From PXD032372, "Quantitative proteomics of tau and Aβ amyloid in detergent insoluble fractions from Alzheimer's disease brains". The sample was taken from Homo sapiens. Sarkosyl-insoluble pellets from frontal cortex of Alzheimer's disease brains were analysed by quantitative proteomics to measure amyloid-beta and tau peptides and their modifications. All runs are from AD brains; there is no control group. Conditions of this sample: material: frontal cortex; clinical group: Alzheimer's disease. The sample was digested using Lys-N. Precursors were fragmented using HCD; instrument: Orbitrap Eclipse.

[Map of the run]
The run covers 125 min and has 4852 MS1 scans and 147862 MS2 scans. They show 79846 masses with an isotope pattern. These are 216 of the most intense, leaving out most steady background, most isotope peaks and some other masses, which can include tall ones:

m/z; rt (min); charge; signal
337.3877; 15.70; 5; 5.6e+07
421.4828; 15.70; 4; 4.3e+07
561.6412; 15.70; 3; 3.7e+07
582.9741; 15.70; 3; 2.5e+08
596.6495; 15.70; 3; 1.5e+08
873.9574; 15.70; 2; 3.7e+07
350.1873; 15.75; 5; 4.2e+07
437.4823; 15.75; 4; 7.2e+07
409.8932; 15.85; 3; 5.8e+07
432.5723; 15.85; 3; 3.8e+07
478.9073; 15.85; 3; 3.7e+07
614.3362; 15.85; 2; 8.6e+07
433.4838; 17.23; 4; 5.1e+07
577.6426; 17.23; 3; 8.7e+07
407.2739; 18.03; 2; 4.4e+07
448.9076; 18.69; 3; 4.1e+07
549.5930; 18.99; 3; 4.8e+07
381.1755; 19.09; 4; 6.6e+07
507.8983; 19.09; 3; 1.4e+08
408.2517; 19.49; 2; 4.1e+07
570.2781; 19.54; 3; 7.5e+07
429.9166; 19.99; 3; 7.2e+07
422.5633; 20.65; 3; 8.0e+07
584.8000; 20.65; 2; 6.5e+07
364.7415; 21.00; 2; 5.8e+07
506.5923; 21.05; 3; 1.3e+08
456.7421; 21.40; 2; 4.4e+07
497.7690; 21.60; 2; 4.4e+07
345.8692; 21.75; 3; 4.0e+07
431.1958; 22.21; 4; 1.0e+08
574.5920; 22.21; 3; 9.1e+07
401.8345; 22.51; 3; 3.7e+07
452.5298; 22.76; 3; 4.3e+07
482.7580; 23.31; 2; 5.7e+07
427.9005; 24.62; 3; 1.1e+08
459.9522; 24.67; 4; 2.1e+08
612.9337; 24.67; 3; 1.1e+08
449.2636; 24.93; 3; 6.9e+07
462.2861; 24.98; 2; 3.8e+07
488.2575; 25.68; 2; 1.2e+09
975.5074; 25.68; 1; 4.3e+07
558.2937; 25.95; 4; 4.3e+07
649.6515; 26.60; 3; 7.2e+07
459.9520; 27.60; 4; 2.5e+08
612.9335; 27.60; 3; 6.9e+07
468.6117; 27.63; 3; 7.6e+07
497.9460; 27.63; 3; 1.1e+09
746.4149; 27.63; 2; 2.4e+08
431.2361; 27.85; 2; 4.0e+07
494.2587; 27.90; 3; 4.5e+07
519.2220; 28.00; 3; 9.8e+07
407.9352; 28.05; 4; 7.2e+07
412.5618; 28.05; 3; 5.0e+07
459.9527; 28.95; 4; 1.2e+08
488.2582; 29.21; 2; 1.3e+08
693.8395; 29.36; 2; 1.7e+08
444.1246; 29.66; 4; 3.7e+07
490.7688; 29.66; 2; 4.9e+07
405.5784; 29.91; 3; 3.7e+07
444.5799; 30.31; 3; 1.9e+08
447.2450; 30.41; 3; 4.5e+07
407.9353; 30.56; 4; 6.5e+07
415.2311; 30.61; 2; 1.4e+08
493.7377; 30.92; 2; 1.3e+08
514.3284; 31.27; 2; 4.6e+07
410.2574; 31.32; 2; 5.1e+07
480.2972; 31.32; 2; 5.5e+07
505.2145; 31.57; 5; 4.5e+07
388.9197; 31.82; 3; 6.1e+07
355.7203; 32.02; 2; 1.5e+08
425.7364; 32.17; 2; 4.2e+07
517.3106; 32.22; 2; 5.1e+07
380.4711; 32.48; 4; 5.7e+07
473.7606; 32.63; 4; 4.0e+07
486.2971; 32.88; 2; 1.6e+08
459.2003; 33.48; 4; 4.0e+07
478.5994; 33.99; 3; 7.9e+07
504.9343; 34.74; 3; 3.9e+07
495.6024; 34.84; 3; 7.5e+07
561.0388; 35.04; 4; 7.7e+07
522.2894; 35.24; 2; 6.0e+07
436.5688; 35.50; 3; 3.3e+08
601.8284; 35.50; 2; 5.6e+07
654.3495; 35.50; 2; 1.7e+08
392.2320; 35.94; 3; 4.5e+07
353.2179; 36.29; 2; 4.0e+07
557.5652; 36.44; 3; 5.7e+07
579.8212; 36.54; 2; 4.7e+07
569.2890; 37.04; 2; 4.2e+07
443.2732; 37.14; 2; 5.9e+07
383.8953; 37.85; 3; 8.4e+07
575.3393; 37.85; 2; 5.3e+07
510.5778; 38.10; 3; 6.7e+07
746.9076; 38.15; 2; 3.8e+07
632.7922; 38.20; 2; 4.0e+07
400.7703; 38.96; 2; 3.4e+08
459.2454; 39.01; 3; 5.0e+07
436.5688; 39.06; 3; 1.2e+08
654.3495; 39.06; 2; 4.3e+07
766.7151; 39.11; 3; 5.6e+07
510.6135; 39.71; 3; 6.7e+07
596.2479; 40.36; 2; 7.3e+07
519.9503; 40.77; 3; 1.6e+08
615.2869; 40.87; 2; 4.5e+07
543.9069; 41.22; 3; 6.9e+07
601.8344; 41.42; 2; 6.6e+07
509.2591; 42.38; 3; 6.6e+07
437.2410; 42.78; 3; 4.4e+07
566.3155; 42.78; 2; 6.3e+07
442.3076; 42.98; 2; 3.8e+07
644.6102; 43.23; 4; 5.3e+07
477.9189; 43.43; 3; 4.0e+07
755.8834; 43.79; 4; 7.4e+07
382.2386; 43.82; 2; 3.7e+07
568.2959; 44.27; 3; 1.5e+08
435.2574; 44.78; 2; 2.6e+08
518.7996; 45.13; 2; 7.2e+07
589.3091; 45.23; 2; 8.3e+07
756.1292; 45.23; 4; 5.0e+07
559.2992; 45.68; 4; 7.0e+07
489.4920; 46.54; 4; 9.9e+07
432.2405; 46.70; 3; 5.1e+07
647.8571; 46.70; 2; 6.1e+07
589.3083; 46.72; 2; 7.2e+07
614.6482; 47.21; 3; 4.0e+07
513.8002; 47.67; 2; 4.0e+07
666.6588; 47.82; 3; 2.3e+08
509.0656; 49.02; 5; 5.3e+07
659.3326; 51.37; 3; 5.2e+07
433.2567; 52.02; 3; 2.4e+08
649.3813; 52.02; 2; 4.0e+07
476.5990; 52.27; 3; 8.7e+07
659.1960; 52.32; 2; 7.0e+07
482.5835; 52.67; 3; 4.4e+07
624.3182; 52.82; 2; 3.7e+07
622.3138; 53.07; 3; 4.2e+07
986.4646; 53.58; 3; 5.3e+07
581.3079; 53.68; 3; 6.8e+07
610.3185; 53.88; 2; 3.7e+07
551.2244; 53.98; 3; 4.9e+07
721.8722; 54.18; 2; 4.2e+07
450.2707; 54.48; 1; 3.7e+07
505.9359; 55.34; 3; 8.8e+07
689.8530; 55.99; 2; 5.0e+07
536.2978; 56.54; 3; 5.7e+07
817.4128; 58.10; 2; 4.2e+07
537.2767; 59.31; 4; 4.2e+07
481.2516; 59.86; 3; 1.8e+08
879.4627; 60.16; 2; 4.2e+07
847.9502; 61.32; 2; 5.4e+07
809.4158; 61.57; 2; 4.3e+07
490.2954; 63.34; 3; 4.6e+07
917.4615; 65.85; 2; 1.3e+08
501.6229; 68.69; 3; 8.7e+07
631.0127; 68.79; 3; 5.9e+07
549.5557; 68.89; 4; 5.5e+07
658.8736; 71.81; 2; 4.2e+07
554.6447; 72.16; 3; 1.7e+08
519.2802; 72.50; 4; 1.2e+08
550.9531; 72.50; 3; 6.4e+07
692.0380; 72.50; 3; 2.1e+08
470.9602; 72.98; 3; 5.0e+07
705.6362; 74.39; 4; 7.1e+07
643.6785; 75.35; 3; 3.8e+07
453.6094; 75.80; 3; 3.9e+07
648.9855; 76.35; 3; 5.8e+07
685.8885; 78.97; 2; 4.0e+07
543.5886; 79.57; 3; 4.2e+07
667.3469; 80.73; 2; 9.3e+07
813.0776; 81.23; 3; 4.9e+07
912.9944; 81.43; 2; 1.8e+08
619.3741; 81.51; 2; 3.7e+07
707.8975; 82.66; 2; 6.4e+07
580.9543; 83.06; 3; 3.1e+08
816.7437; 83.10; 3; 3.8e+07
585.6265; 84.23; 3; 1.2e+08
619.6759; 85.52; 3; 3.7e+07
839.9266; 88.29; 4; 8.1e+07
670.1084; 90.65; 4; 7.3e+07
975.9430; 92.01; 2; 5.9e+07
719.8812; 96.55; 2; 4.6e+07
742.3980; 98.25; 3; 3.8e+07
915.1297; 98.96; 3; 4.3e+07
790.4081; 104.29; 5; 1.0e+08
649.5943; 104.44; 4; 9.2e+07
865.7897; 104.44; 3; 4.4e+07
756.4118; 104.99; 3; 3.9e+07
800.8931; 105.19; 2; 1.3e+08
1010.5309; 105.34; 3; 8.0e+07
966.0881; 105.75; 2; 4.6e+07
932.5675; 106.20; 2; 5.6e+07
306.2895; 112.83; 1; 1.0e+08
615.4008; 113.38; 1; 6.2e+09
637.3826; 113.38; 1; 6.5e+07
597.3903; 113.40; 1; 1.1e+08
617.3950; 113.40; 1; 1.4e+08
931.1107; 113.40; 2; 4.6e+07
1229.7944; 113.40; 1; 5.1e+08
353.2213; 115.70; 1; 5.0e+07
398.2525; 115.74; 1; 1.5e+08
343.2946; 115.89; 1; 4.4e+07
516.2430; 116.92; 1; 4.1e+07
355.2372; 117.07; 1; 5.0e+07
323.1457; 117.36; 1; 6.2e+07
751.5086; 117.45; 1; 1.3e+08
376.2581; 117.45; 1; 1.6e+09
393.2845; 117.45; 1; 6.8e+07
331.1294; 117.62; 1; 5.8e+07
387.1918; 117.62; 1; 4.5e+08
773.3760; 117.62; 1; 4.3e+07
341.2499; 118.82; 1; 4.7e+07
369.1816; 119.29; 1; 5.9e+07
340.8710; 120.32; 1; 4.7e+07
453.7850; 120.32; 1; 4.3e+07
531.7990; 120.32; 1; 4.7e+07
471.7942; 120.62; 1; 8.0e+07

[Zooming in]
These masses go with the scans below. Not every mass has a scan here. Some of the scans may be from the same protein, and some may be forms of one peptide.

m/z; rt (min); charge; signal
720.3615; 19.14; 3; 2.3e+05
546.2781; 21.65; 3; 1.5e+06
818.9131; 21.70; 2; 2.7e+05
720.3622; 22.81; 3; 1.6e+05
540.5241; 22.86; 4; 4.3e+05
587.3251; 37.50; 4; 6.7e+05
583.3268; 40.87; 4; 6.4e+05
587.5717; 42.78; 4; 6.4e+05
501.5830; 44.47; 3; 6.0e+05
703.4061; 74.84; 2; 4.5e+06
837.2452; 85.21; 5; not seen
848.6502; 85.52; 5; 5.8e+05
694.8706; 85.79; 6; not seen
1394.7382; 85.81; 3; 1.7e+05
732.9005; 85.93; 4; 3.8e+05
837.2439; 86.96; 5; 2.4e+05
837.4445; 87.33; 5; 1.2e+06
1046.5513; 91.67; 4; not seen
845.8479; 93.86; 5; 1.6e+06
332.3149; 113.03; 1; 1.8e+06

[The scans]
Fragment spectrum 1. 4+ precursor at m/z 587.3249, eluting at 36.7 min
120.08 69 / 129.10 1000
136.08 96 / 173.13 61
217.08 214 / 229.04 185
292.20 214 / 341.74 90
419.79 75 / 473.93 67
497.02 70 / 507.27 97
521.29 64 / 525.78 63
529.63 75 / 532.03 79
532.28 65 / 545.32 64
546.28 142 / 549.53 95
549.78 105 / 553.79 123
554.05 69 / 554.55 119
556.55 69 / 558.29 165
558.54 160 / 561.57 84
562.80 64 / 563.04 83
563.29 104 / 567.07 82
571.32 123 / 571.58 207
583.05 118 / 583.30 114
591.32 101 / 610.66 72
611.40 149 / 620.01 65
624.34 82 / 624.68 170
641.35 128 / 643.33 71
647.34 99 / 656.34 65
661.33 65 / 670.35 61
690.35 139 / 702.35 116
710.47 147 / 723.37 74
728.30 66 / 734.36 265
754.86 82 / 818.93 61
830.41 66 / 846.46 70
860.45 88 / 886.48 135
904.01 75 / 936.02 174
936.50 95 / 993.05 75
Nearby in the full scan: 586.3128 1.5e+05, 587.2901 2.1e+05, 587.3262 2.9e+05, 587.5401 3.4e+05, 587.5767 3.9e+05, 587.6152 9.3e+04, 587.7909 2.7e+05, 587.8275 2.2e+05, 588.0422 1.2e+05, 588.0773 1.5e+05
Matched peaks: 754.86 (y13++) | 818.93 (y14++) | 546.28 (y14+++) | 611.40 (b5) | 710.47 (b6) | 419.79 (b7++) | 886.48 (b15++) | 591.32 (b15+++) | 936.02 (b16++) | 624.34 (b16+++) | 217.08 (y2-H2O) | 571.32 (prec-CH4SO++++) | 571.58 (prec-CH4SO++++ M+1) | 624.68 (b16+++ M+1)
Match: KRNIVVKTVEM(ox)RDGEVIKES
Certainty: good, 90%
Source protein: Glial fibrillary acidic protein (GFAP, P14136)

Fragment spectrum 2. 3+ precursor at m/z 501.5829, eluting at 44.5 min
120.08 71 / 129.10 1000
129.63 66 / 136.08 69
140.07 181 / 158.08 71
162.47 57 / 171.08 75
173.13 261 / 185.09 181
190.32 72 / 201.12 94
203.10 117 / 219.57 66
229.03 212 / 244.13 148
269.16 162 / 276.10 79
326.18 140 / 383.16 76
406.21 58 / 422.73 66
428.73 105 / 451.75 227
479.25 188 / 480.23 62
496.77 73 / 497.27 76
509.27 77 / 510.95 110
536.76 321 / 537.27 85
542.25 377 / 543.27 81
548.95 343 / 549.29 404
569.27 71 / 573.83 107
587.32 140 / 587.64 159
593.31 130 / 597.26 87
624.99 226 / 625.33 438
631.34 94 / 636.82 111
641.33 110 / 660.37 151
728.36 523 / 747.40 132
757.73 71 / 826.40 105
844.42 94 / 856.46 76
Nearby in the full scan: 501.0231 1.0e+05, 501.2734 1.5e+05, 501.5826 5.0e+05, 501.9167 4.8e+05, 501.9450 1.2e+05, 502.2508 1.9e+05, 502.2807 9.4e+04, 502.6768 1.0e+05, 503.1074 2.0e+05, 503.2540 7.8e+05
Matched peaks: 269.16 (y2) | 326.18 (y3) | 542.25 (y5) | 641.33 (y6) | 728.36 (y7) | 856.46 (y8) | 428.73 (y8++) | 479.25 (y9++) | 536.76 (y10++) | 593.31 (y11++) | 636.82 (y12++) | 203.10 (a2)
Match: ETSLDTKSVSEGHL
Certainty: firm, 99%
Source protein: Glial fibrillary acidic protein (GFAP, P14136)

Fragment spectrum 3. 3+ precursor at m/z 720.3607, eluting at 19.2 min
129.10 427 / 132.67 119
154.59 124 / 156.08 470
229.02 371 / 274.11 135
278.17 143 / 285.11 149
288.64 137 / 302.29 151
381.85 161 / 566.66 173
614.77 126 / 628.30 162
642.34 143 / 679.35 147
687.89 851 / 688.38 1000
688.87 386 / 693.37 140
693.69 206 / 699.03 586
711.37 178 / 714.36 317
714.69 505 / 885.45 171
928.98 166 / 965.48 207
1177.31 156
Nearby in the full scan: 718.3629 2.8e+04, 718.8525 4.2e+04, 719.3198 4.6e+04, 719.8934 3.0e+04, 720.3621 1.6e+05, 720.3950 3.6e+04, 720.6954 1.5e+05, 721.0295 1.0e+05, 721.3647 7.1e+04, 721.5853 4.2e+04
Matched peaks: 156.08 (y1) | 285.11 (y2) | 628.30 (y5) | 885.45 (y7) | 642.34 (y11++) | 965.48 (y16++) | 693.37 (b12-NH3++) | 928.98 (b16-H2O++) | 699.03 (prec-CH4SO+++) | 714.36 (prec-H2O+++) | 714.69 (prec-NH3+++)
Match: KTVEM(ox)RDGEVIKESKQEH
Certainty: good, 90%
Source protein: Glial fibrillary acidic protein (GFAP, P14136)

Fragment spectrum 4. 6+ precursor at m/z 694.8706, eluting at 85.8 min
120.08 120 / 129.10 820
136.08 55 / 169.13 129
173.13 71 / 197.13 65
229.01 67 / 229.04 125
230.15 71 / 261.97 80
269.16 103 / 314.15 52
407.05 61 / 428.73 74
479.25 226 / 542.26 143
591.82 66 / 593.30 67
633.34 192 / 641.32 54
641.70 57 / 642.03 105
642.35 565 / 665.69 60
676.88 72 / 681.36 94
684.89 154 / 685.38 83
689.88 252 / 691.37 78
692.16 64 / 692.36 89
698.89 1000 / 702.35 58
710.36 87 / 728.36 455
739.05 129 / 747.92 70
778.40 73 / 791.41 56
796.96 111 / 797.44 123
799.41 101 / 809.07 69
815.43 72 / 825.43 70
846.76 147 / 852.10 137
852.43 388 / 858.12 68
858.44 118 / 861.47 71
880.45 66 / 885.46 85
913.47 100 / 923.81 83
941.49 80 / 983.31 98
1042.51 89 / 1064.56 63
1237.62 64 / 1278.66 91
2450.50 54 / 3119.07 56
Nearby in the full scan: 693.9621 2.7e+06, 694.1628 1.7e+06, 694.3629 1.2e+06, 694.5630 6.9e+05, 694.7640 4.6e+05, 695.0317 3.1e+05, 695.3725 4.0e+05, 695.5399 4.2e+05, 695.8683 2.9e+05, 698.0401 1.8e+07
Matched peaks: 269.16 (y2) | 542.26 (y5) | 641.32 (y6) | 728.36 (y7) | 428.73 (y8++) | 479.25 (y9++) | 593.30 (y11++) | 941.49 (y17++) | 665.69 (y18+++) | 815.43 (y22+++) | 858.12 (y23+++) | 799.41 (b7) | 913.47 (b8) | 591.82 (b10++) | 642.35 (b11++) | 698.89 (b12++) | 796.96 (b14++) | 1237.62 (y12-NH3) | 169.13 (b3-H2O++) | 633.34 (b11-H2O++) | 689.88 (b12-H2O++) | 197.13 (internal-PV) | 230.15 (internal-TK) | 120.08 (immonium F)
Match: KLLEGEENRITIPVQTFSNLQIRETS(-h2o)LDTKSVSEGHL
Certainty: speculative, 10%
Could also be: KLLEGEENRITIPVQTFSNLQIRE(-h2o)TSLDTKSVSEGHL, speculative, 10%; KLLEGEENRITIPVQTFSNLQIRET(-h2o)SLDTKSVSEGHL, speculative, 10%
Localization is not certain.
Source protein: Glial fibrillary acidic protein (GFAP, P14136), if the peptide is right

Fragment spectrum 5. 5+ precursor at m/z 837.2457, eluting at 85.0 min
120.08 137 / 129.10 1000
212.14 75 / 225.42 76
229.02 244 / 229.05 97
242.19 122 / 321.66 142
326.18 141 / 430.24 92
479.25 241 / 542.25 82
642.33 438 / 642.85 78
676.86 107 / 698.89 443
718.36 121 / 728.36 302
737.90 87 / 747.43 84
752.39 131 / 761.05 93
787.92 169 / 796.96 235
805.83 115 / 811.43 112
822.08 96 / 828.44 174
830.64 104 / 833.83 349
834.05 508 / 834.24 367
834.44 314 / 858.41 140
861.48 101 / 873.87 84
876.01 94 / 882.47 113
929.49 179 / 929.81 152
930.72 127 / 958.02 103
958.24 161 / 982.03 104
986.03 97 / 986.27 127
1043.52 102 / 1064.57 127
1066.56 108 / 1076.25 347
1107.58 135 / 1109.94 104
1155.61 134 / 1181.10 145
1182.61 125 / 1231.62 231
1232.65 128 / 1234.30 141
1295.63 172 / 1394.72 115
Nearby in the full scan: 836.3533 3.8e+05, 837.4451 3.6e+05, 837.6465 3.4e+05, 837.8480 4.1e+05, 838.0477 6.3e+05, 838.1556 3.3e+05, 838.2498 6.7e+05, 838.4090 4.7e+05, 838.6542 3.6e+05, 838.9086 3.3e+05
Relative to scan 2, the neutral mass is about 2679.47 Da heavier. Shared peaks include scan 2's y3, y5, y7 and y9++.
Matched peaks: 326.18 (y3) | 542.25 (y5) | 728.36 (y7) | 479.25 (y9++) | 1107.58 (y20++) | 1181.10 (y21++) | 1231.62 (y22++) | 1295.63 (y23++) | 929.49 (y25+++) | 242.19 (b2) | 698.89 (b12++) | 747.43 (b13++) | 796.96 (b14++) | 833.83 (prec-NH3^5) | 120.08 (immonium F)
Match: KLLEGEENRITIPVQTFSNLQIRETSLDTKSVSEGHL
Certainty: good, 90%
Source protein: Glial fibrillary acidic protein (GFAP, P14136)

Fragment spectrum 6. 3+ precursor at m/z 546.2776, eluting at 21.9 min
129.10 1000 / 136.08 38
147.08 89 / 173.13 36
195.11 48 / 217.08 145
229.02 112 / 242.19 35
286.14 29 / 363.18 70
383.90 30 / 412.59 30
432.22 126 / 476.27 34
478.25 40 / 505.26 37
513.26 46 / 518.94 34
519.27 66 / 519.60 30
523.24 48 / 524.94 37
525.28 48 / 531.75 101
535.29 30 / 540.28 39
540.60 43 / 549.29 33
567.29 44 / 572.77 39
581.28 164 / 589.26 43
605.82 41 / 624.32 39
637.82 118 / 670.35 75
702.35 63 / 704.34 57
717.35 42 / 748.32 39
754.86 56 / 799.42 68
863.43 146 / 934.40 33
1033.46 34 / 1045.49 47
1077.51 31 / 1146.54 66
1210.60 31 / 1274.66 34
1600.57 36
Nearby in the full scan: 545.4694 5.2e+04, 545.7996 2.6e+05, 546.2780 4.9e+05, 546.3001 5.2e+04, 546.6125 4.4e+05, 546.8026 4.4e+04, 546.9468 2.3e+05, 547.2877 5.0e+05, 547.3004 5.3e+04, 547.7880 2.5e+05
Relative to scan 1, the neutral mass is about 709.46 Da lighter. The peaks in common include scan 1's y13++. Shifted by that mass, divided by the ion's charge: that scan's b15++ to 531.75 (b9++ here), b16++ to 581.28 (b10++ here).
Matched peaks: 363.18 (y3) | 476.27 (y4) | 704.34 (y12++) | 754.86 (y13++) | 531.75 (b9++) | 581.28 (b10++) | 1274.66 (b11) | 637.82 (b11++) | 217.08 (y2-H2O) | 523.24 (b9-NH3++) | 572.77 (b10-NH3++) | 524.94 (prec-CH4SO+++) | 540.28 (prec-H2O+++) | 540.60 (prec-NH3+++) | 286.14 (internal-GEV) | 525.28 (prec-CH4SO+++ M+1)
Match: KTVEM(ox)RDGEVIKES
Certainty: good, 90%
Source protein: Glial fibrillary acidic protein (GFAP, P14136)

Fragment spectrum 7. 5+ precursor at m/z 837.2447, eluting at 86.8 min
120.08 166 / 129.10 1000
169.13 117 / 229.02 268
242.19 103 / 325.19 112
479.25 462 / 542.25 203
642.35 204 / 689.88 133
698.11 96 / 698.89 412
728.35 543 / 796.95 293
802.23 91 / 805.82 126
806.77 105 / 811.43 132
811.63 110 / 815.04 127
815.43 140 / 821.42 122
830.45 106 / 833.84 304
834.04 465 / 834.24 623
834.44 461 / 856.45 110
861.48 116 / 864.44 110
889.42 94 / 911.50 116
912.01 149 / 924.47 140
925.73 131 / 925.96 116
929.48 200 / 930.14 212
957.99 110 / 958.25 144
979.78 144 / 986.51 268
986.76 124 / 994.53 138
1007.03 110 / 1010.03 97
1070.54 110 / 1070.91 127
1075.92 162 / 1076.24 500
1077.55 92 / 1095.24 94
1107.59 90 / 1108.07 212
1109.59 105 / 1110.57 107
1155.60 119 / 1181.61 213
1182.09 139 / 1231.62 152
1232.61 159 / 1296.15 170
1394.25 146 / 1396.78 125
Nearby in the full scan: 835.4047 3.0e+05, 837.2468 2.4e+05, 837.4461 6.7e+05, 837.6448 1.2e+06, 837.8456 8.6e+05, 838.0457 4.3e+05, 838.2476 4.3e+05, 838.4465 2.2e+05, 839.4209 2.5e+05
Same precursor as scan 5, but 2 min later. The peaks in common include that scan's b12++, b14++, y5, y7, y9++, y20++, y22++ and y25+++.
Matched peaks: 542.25 (y5) | 728.35 (y7) | 856.45 (y8) | 479.25 (y9++) | 1007.03 (y18++) | 1107.59 (y20++) | 1231.62 (y22++) | 821.42 (y22+++) | 929.48 (y25+++) | 811.63 (y36^5) | 242.19 (b2) | 642.35 (b11++) | 1396.78 (b12) | 698.89 (b12++) | 796.95 (b14++) | 911.50 (b16++) | 1075.92 (b28+++) | 1109.59 (b29+++) | 169.13 (b3-H2O++) | 689.88 (b12-H2O++) | 833.84 (prec-NH3^5) | 325.19 (internal-PVQ) | 120.08 (immonium F) | 834.04 (prec-NH3^5 M+1) | 834.24 (prec-NH3^5 M+2) | 834.44 (prec-NH3^5 M+3) | 912.01 (b16++ M+1)
Match: KLLEGEENRITIPVQTFSNLQIRETSLDTKSVSEGHL
Certainty: good, 90%
Source protein: Glial fibrillary acidic protein (GFAP, P14136)

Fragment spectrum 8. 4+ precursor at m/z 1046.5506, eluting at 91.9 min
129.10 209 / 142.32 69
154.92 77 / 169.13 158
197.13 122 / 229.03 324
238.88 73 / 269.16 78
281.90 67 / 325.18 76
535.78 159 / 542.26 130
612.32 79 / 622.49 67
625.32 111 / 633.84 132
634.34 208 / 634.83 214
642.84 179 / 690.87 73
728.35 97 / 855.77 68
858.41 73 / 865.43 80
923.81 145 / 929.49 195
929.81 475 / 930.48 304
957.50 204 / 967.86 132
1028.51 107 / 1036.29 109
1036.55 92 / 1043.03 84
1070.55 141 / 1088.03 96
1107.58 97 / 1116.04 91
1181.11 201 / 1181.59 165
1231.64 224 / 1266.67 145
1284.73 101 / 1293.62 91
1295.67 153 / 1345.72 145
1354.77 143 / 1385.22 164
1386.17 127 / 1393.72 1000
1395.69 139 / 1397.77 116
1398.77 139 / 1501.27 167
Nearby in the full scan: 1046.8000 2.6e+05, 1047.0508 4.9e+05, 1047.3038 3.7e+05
Relative to scan 5, this peptide measures about 0.98 Da heavier. Shared peaks include scan 5's y5, y7, y20++, y21++, y22++ and y25+++.
Matched peaks: 269.16 (y2) | 542.26 (y5) | 728.35 (y7) | 957.50 (y9) | 1107.58 (y20++) | 1181.11 (y21++) | 1231.64 (y22++) | 1295.67 (y23++) | 1393.72 (y25++) | 929.49 (y25+++) | 1070.55 (b9) | 535.78 (b9++) | 642.84 (b11++) | 1397.77 (b12) | 1385.22 (y25-NH3++) | 169.13 (b3-H2O++) | 1266.67 (b11-H2O) | 633.84 (b11-H2O++) | 634.34 (b11-NH3++) | 690.87 (b12-NH3++) | 197.13 (internal-PV) | 929.81 (y25+++ M+1) | 1398.77 (b12 M+1)
Match: KLLEGEEN(deam)RITIPVQTFSNLQIRETSLDTKSVSEGHL
Certainty: tentative, 50%
Could also be: KLLEGEENR(cit)ITIPVQTFSNLQIRETSLDTKSVSEGHL, speculative, 30%
Localization is not certain.
Source protein: Glial fibrillary acidic protein (GFAP, P14136), if the peptide is right

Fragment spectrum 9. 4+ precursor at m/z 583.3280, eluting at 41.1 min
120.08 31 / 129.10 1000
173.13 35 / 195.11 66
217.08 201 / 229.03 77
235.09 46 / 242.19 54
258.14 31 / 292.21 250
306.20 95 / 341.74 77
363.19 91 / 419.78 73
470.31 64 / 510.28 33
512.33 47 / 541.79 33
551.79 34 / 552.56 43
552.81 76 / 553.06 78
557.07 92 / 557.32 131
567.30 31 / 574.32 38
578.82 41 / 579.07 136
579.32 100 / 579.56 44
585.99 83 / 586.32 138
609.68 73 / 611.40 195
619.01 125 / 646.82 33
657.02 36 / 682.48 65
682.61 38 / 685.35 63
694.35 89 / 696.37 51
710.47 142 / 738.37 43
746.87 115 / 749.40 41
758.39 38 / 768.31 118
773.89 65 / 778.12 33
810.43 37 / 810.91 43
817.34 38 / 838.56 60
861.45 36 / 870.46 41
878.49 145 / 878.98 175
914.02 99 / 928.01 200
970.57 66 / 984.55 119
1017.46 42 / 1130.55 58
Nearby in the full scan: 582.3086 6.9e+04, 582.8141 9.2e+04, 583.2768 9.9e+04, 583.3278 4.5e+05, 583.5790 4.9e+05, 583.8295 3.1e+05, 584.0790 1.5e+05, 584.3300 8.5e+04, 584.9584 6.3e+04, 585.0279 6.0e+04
Relative to scan 1, the neutral mass is about 15.99 Da lighter. The peaks in common include scan 1's b5, b6 and b7++. Shifted by that mass, divided by the ion's charge: that scan's b15+++ to 585.99, b16++ to 928.01, b16+++ to 619.01, y13++ to 746.87.
Matched peaks: 235.09 (y2) | 363.19 (y3) | 746.87 (y13++) | 810.91 (y14++) | 512.33 (b4) | 611.40 (b5) | 306.20 (b5++) | 710.47 (b6) | 838.56 (b7) | 419.78 (b7++) | 470.31 (b8++) | 585.99 (b15+++) | 928.01 (b16++) | 619.01 (b16+++) | 984.55 (b17++) | 217.08 (y2-H2O) | 682.48 (a6) | 578.82 (prec-H2O++++) | 579.07 (prec-NH3++++) | 586.32 (b15+++ M+1)
Match: KRNIVVKTVEMRDGEVIKES
Certainty: firm, 99%
Source protein: Glial fibrillary acidic protein (GFAP, P14136)

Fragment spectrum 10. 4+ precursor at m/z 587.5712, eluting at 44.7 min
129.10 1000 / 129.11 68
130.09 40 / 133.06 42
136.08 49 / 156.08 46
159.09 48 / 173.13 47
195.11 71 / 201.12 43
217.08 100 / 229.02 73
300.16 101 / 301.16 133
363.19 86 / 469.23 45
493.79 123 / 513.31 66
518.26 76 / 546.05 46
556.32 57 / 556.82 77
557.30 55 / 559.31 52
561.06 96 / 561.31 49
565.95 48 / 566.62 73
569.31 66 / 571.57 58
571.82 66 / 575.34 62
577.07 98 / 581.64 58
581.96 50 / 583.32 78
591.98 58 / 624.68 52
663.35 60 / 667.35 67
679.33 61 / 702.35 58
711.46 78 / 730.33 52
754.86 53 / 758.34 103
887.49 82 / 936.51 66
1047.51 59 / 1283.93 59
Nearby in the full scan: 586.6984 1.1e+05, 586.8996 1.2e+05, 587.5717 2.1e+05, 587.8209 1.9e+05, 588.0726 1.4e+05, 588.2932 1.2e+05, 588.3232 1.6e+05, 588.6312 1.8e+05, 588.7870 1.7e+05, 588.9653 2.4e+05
Compared with scan 1, this peptide measures about 0.99 Da heavier. Shared peaks include that scan's y13++. Shifted by that mass, divided by the ion's charge: that scan's b6 to 711.46, b16++ to 936.51, b16+++ to 624.68.
Matched peaks: 363.19 (y3) | 575.34 (y5) | 754.86 (y13++) | 513.31 (b4) | 711.46 (b6) | 936.51 (b16++) | 624.68 (b16+++) | 217.08 (y2-H2O) | 571.57 (prec-CH4SO++++) | 583.32 (prec-NH3++++) | 129.11 (immonium R) | 571.82 (prec-CH4SO++++ M+1)
Match: KRN(deam)IVVKTVEM(ox)RDGEVIKES
Certainty: good, 85%
Source protein: Glial fibrillary acidic protein (GFAP, P14136)

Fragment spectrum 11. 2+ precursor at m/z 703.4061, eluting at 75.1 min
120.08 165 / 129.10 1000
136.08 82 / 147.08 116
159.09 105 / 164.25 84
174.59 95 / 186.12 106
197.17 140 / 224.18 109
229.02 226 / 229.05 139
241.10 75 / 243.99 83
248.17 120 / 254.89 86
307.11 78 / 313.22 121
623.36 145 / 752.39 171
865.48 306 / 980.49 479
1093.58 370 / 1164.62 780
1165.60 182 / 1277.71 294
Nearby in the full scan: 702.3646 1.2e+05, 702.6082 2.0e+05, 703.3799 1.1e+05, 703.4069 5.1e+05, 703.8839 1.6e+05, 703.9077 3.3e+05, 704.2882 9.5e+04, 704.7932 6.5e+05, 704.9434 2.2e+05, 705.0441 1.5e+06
Matched peaks: 623.36 (y5) | 752.39 (y6) | 865.48 (y7) | 980.49 (y8) | 1093.58 (y9) | 1164.62 (y10) | 1277.71 (y11) | 313.22 (b3) | 224.18 (b2-H2O) | 136.08 (immonium Y)
Match: KLALDIEIATYR
Certainty: tentative, 50%
Could also be: KLALDLEIATYR, tentative, 50%
Mass alone cannot separate the I and L versions.
Source protein: Glial fibrillary acidic protein (GFAP, P14136) (or a close relative)

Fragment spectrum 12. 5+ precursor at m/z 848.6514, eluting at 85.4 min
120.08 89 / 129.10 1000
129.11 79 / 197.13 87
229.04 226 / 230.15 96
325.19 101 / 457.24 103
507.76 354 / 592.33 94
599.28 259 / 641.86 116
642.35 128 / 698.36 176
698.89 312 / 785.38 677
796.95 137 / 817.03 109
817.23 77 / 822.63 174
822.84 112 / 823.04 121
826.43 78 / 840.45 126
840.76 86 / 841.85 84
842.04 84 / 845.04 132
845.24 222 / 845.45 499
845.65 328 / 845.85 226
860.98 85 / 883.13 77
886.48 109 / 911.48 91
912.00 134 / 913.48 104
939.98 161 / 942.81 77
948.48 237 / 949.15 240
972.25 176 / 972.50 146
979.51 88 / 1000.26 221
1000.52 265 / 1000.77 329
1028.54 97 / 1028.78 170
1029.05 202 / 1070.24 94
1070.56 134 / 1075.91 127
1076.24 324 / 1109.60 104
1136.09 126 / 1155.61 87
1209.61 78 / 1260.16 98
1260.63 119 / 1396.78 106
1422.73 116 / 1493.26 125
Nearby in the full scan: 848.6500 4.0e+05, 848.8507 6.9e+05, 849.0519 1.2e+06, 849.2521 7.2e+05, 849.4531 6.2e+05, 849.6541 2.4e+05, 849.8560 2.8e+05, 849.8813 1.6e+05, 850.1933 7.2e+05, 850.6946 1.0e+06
Matched peaks: 599.28 (y5) | 698.36 (y6) | 785.38 (y7) | 507.76 (y9++) | 1136.09 (y20++) | 1209.61 (y21++) | 1260.16 (y22++) | 883.13 (y23+++) | 948.48 (y25+++) | 823.04 (y36^5) | 913.48 (b8) | 457.24 (b8++) | 642.35 (b11++) | 1396.78 (b12) | 698.89 (b12++) | 796.95 (b14++) | 860.98 (b15++) | 1028.54 (b18++) | 1075.91 (b28+++) | 1109.60 (b29+++) | 845.04 (prec-H2O^5) | 845.24 (prec-NH3^5) | 325.19 (internal-PVQ) | 120.08 (immonium F) | 129.11 (immonium R) | 845.45 (prec-NH3^5 M+1) | 845.65 (prec-NH3^5 M+2) | 845.85 (prec-NH3^5 M+3) | 1029.05 (b18++ M+1) | 1076.24 (b28+++ M+1)
Match: KLLEGEENRITIPVQTFSNLQIRETSLDTKSVSEGH(cam)L
Certainty: speculative, 30%
Could also be: KLLEGEENRITIPVQTFSNLQIRETSLDTKSVSE(cam)GHL, speculative, 10%
Localization is not certain.
Source protein: Glial fibrillary acidic protein (GFAP, P14136), if the peptide is right

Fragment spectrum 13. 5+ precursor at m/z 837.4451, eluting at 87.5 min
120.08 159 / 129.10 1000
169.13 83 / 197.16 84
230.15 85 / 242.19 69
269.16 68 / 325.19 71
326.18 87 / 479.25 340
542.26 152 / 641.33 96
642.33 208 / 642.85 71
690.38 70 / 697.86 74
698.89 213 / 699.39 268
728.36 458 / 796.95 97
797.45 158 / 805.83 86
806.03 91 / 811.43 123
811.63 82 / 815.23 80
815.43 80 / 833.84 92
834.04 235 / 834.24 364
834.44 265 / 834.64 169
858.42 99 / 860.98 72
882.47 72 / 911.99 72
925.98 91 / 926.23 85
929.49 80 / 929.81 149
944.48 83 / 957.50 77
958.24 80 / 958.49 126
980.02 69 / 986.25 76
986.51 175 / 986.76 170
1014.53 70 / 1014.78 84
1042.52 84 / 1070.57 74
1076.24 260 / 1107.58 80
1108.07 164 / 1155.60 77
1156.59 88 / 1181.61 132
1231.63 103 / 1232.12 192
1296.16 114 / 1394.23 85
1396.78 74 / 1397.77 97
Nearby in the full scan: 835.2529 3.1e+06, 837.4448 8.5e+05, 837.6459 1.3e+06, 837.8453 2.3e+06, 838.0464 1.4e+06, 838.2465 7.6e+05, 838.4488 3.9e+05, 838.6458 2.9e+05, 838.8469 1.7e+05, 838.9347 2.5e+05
Matched peaks: 269.16 (y2) | 326.18 (y3) | 542.26 (y5) | 641.33 (y6) | 728.36 (y7) | 957.50 (y9) | 479.25 (y9++) | 1108.07 (y20++) | 1181.61 (y21++) | 1232.12 (y22++) | 1296.16 (y23++) | 1394.23 (y25++) | 929.81 (y25+++) | 242.19 (b2) | 1396.78 (b12) | 698.89 (b12++) | 796.95 (b14++) | 860.98 (b15++) | 1076.24 (b28+++) | 169.13 (b3-H2O++) | 690.38 (b12-NH3++) | 833.84 (prec-H2O^5) | 834.04 (prec-NH3^5) | 325.19 (internal-PVQ) | 120.08 (immonium F) | 699.39 (b12++ M+1) | 797.45 (b14++ M+1) | 834.24 (prec-NH3^5 M+1) | 834.44 (prec-NH3^5 M+2) | 834.64 (prec-NH3^5 M+3) | 1397.77 (b12 M+1)
Match: KLLEGEENRITIPVQTFSN(deam)LQIRETSLDTKSVSEGHL
Certainty: tentative, 45%
Could also be: KLLEGEENRITIPVQTFSNLQ(deam)IRETSLDTKSVSEGHL, speculative, 15%; KLLEGEENRITIPVQTFSNLQIRETSLDTKSVSEGHL with an M+1 precursor, speculative, 15%
Source protein: Glial fibrillary acidic protein (GFAP, P14136), if the peptide is right

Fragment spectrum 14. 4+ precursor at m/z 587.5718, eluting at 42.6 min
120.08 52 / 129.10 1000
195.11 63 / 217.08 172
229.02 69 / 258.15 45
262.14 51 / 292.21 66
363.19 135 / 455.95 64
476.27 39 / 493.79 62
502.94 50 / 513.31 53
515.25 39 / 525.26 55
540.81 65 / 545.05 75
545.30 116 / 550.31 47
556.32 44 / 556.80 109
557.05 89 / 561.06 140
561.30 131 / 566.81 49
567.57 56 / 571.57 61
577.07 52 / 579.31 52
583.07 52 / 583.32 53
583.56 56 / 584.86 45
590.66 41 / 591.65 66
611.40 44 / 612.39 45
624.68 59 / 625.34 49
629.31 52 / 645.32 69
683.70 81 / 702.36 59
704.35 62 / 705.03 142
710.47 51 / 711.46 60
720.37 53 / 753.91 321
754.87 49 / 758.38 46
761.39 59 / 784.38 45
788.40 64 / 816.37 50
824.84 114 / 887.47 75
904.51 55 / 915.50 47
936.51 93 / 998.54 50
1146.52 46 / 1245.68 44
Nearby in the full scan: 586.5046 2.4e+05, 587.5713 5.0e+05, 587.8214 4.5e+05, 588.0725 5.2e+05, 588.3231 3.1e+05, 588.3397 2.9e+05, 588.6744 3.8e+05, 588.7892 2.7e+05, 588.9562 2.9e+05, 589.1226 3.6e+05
Same precursor as scan 10, but 2 min earlier. Recurring here: that scan's b4, b6, b16++, b16+++, y3 and y13++.
Matched peaks: 363.19 (y3) | 476.27 (y4) | 761.39 (y7) | 704.35 (y12++) | 754.87 (y13++) | 579.31 (y15+++) | 513.31 (b4) | 612.39 (b5) | 711.46 (b6) | 584.86 (b10++) | 591.65 (b15+++) | 936.51 (b16++) | 624.68 (b16+++) | 217.08 (y2-H2O) | 583.07 (prec-H2O++++) | 583.32 (prec-NH3++++) | 583.56 (prec-NH3++++ M+1)
Match: KRN(deam)IVVKTVEM(ox)RDGEVIKES
Certainty: good, 90%
Source protein: Glial fibrillary acidic protein (GFAP, P14136)

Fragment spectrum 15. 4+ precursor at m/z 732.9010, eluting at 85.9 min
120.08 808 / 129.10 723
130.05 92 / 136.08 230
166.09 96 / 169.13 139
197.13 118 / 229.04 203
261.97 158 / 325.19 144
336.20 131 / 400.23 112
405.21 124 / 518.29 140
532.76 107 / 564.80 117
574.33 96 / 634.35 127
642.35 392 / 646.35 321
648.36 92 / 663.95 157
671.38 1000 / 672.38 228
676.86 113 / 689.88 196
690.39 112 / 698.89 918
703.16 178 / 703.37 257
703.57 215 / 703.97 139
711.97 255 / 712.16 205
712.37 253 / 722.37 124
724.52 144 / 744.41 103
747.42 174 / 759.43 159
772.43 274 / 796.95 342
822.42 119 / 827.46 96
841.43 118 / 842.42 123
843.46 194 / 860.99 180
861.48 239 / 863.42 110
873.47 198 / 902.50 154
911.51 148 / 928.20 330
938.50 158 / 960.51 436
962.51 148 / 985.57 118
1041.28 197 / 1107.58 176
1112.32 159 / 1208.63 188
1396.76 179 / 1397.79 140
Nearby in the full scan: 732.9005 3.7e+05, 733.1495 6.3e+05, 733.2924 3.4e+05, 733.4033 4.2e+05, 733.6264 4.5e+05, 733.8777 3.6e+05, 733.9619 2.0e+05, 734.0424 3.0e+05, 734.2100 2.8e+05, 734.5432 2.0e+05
Compared with scan 7, this peptide measures about 1253.61 Da lighter. Recurring here: scan 7's b11++, b12, b12++, b14++ and b16++.
Matched peaks: 405.21 (y3) | 518.29 (y4) | 646.35 (y5) | 759.43 (y6) | 873.47 (y7) | 960.51 (y8) | 1107.58 (y9) | 1208.63 (y10) | 642.35 (b11++) | 1396.76 (b12) | 698.89 (b12++) | 747.42 (b13++) | 796.95 (b14++) | 860.99 (b15++) | 574.33 (b15+++) | 911.51 (b16++) | 169.13 (b3-H2O++) | 689.88 (b12-H2O++) | 902.50 (b16-H2O++) | 197.13 (internal-PV) | 325.19 (internal-PVQ) | 120.08 (immonium F)
Match: KLLEGEENRITIPVQTFSNLQIRET
Certainty: firm, 99%
Source protein: Glial fibrillary acidic protein (GFAP, P14136)

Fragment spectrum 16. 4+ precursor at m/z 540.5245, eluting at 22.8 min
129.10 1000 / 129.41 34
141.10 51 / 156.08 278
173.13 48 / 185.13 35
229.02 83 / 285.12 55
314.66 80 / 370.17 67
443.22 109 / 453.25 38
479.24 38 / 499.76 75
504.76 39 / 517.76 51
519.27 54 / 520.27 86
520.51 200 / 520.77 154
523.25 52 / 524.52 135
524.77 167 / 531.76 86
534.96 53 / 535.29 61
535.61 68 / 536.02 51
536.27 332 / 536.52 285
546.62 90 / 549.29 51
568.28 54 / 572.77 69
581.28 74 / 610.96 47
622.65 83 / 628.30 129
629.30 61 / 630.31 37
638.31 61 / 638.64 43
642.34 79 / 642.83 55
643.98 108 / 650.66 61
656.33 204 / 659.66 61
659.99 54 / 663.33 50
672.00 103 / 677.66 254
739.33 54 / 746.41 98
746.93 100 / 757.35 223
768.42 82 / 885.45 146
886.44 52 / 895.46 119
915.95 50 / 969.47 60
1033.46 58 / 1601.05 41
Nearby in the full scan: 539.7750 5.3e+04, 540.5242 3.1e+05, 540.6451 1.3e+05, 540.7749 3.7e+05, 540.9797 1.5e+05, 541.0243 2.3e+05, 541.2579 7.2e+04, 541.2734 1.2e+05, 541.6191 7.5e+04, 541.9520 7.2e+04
The same neutral mass as scan 3, in a different charge state, but 4 min later. The peaks in common include that scan's y1, y2, y5 and y11++.
Matched peaks: 156.08 (y1) | 285.12 (y2) | 628.30 (y5) | 314.66 (y5++) | 757.35 (y6) | 443.22 (y7++) | 549.29 (y9++) | 642.34 (y11++) | 610.96 (y15+++) | 643.98 (y16+++) | 677.66 (y17+++) | 581.28 (b10++) | 739.33 (y6-H2O) | 370.17 (y6-H2O++) | 572.77 (b10-NH3++) | 524.52 (prec-CH4SO++++) | 536.02 (prec-H2O++++) | 536.27 (prec-NH3++++) | 524.77 (prec-CH4SO++++ M+1) | 536.52 (prec-NH3++++ M+1)
Match: KTVEM(ox)RDGEVIKESKQEH
Certainty: firm, 99%
Source protein: Glial fibrillary acidic protein (GFAP, P14136)

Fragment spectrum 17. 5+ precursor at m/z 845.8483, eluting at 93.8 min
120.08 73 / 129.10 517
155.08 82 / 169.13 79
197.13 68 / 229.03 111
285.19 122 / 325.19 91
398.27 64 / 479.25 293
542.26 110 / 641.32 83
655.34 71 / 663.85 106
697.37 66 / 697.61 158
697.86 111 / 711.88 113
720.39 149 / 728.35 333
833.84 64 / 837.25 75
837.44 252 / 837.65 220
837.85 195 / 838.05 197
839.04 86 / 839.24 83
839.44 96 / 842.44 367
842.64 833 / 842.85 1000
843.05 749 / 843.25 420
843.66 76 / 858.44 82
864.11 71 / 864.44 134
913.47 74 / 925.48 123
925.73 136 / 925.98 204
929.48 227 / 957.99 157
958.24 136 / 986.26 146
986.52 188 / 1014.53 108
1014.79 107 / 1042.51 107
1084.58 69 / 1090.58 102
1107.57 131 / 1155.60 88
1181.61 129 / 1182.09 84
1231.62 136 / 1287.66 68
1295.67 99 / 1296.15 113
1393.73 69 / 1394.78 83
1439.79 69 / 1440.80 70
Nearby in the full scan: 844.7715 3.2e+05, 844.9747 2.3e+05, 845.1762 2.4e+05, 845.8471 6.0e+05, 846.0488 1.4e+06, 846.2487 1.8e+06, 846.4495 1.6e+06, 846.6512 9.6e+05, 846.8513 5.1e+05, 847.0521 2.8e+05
Matched peaks: no assignments
Match: none found

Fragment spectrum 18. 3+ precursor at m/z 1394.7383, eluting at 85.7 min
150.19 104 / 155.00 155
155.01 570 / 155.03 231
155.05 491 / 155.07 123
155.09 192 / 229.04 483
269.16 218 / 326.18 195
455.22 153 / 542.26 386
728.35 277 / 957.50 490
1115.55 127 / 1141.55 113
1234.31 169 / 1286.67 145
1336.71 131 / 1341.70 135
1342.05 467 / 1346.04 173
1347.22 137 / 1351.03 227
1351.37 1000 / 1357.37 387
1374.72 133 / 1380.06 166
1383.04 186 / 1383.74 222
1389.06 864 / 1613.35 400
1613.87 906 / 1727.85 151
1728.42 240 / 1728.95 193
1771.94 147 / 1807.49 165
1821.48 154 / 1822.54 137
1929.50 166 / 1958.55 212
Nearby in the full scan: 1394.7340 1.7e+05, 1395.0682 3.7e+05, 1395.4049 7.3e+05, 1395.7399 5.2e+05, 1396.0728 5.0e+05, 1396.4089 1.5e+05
The same neutral mass as scan 5, at another charge. Shared peaks include scan 5's y3, y5 and y7.
Matched peaks: 269.16 (y2) | 326.18 (y3) | 455.22 (y4) | 542.26 (y5) | 728.35 (y7) | 957.50 (y9) | 1771.94 (y16) | 1821.48 (y32++) | 1613.35 (b28++) | 1286.67 (y23-H2O++) | 1389.06 (prec-NH3+++) | 1613.87 (b28++ M+1)
Match: KLLEGEENRITIPVQTFSNLQIRETSLDTKSVSEGHL
Certainty: tentative, 60%
Source protein: Glial fibrillary acidic protein (GFAP, P14136), if the peptide is right

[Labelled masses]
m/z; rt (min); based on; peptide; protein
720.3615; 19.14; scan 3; KTVEM(ox)RDGEVIKESKQEH; GFAP
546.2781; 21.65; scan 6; KTVEM(ox)RDGEVIKES; GFAP
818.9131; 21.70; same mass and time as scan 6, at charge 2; KTVEM(ox)RDGEVIKES; GFAP
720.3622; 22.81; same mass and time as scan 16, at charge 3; KTVEM(ox)RDGEVIKESKQEH; GFAP
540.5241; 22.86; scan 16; KTVEM(ox)RDGEVIKESKQEH; GFAP
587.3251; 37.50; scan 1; KRNIVVKTVEM(ox)RDGEVIKES; GFAP
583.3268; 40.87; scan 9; KRNIVVKTVEMRDGEVIKES; GFAP
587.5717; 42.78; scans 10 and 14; KRN(deam)IVVKTVEM(ox)RDGEVIKES; GFAP
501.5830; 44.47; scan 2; ETSLDTKSVSEGHL; GFAP
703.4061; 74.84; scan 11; KLALDIEIATYR (I or L uncertain); GFAP (or a close relative)
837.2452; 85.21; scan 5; KLLEGEENRITIPVQTFSNLQIRETSLDTKSVSEGHL; GFAP
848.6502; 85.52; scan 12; KLLEGEENRITIPVQTFSNLQIRETSLDTKSVSEGH(cam)L (only a guess); GFAP, if the peptide is right
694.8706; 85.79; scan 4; KLLEGEENRITIPVQTFSNLQIRETS(-h2o)LDTKSVSEGHL (only a guess); GFAP, if the peptide is right
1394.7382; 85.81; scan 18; KLLEGEENRITIPVQTFSNLQIRETSLDTKSVSEGHL (uncertain); GFAP, if the peptide is right
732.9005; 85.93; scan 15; KLLEGEENRITIPVQTFSNLQIRET; GFAP
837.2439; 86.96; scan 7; KLLEGEENRITIPVQTFSNLQIRETSLDTKSVSEGHL; GFAP
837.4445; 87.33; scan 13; KLLEGEENRITIPVQTFSN(deam)LQIRETSLDTKSVSEGHL (only a guess); GFAP, if the peptide is right
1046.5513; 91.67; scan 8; KLLEGEEN(deam)RITIPVQTFSNLQIRETSLDTKSVSEGHL (uncertain); GFAP, if the peptide is right
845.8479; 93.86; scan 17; unlabelled; -
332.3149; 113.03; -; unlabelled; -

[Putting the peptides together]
- Scans 1, 2, 3, 5, 6, 7, 9, 10, 11, 14, 15 and 16: 7 peptides of Glial fibrillary acidic protein (GFAP, P14136). These scans cover residues 356-428 of its 432 residues. 1 of the peptides could also come from a close relative. Scans 4, 8, 12, 13 and 18 may belong here too.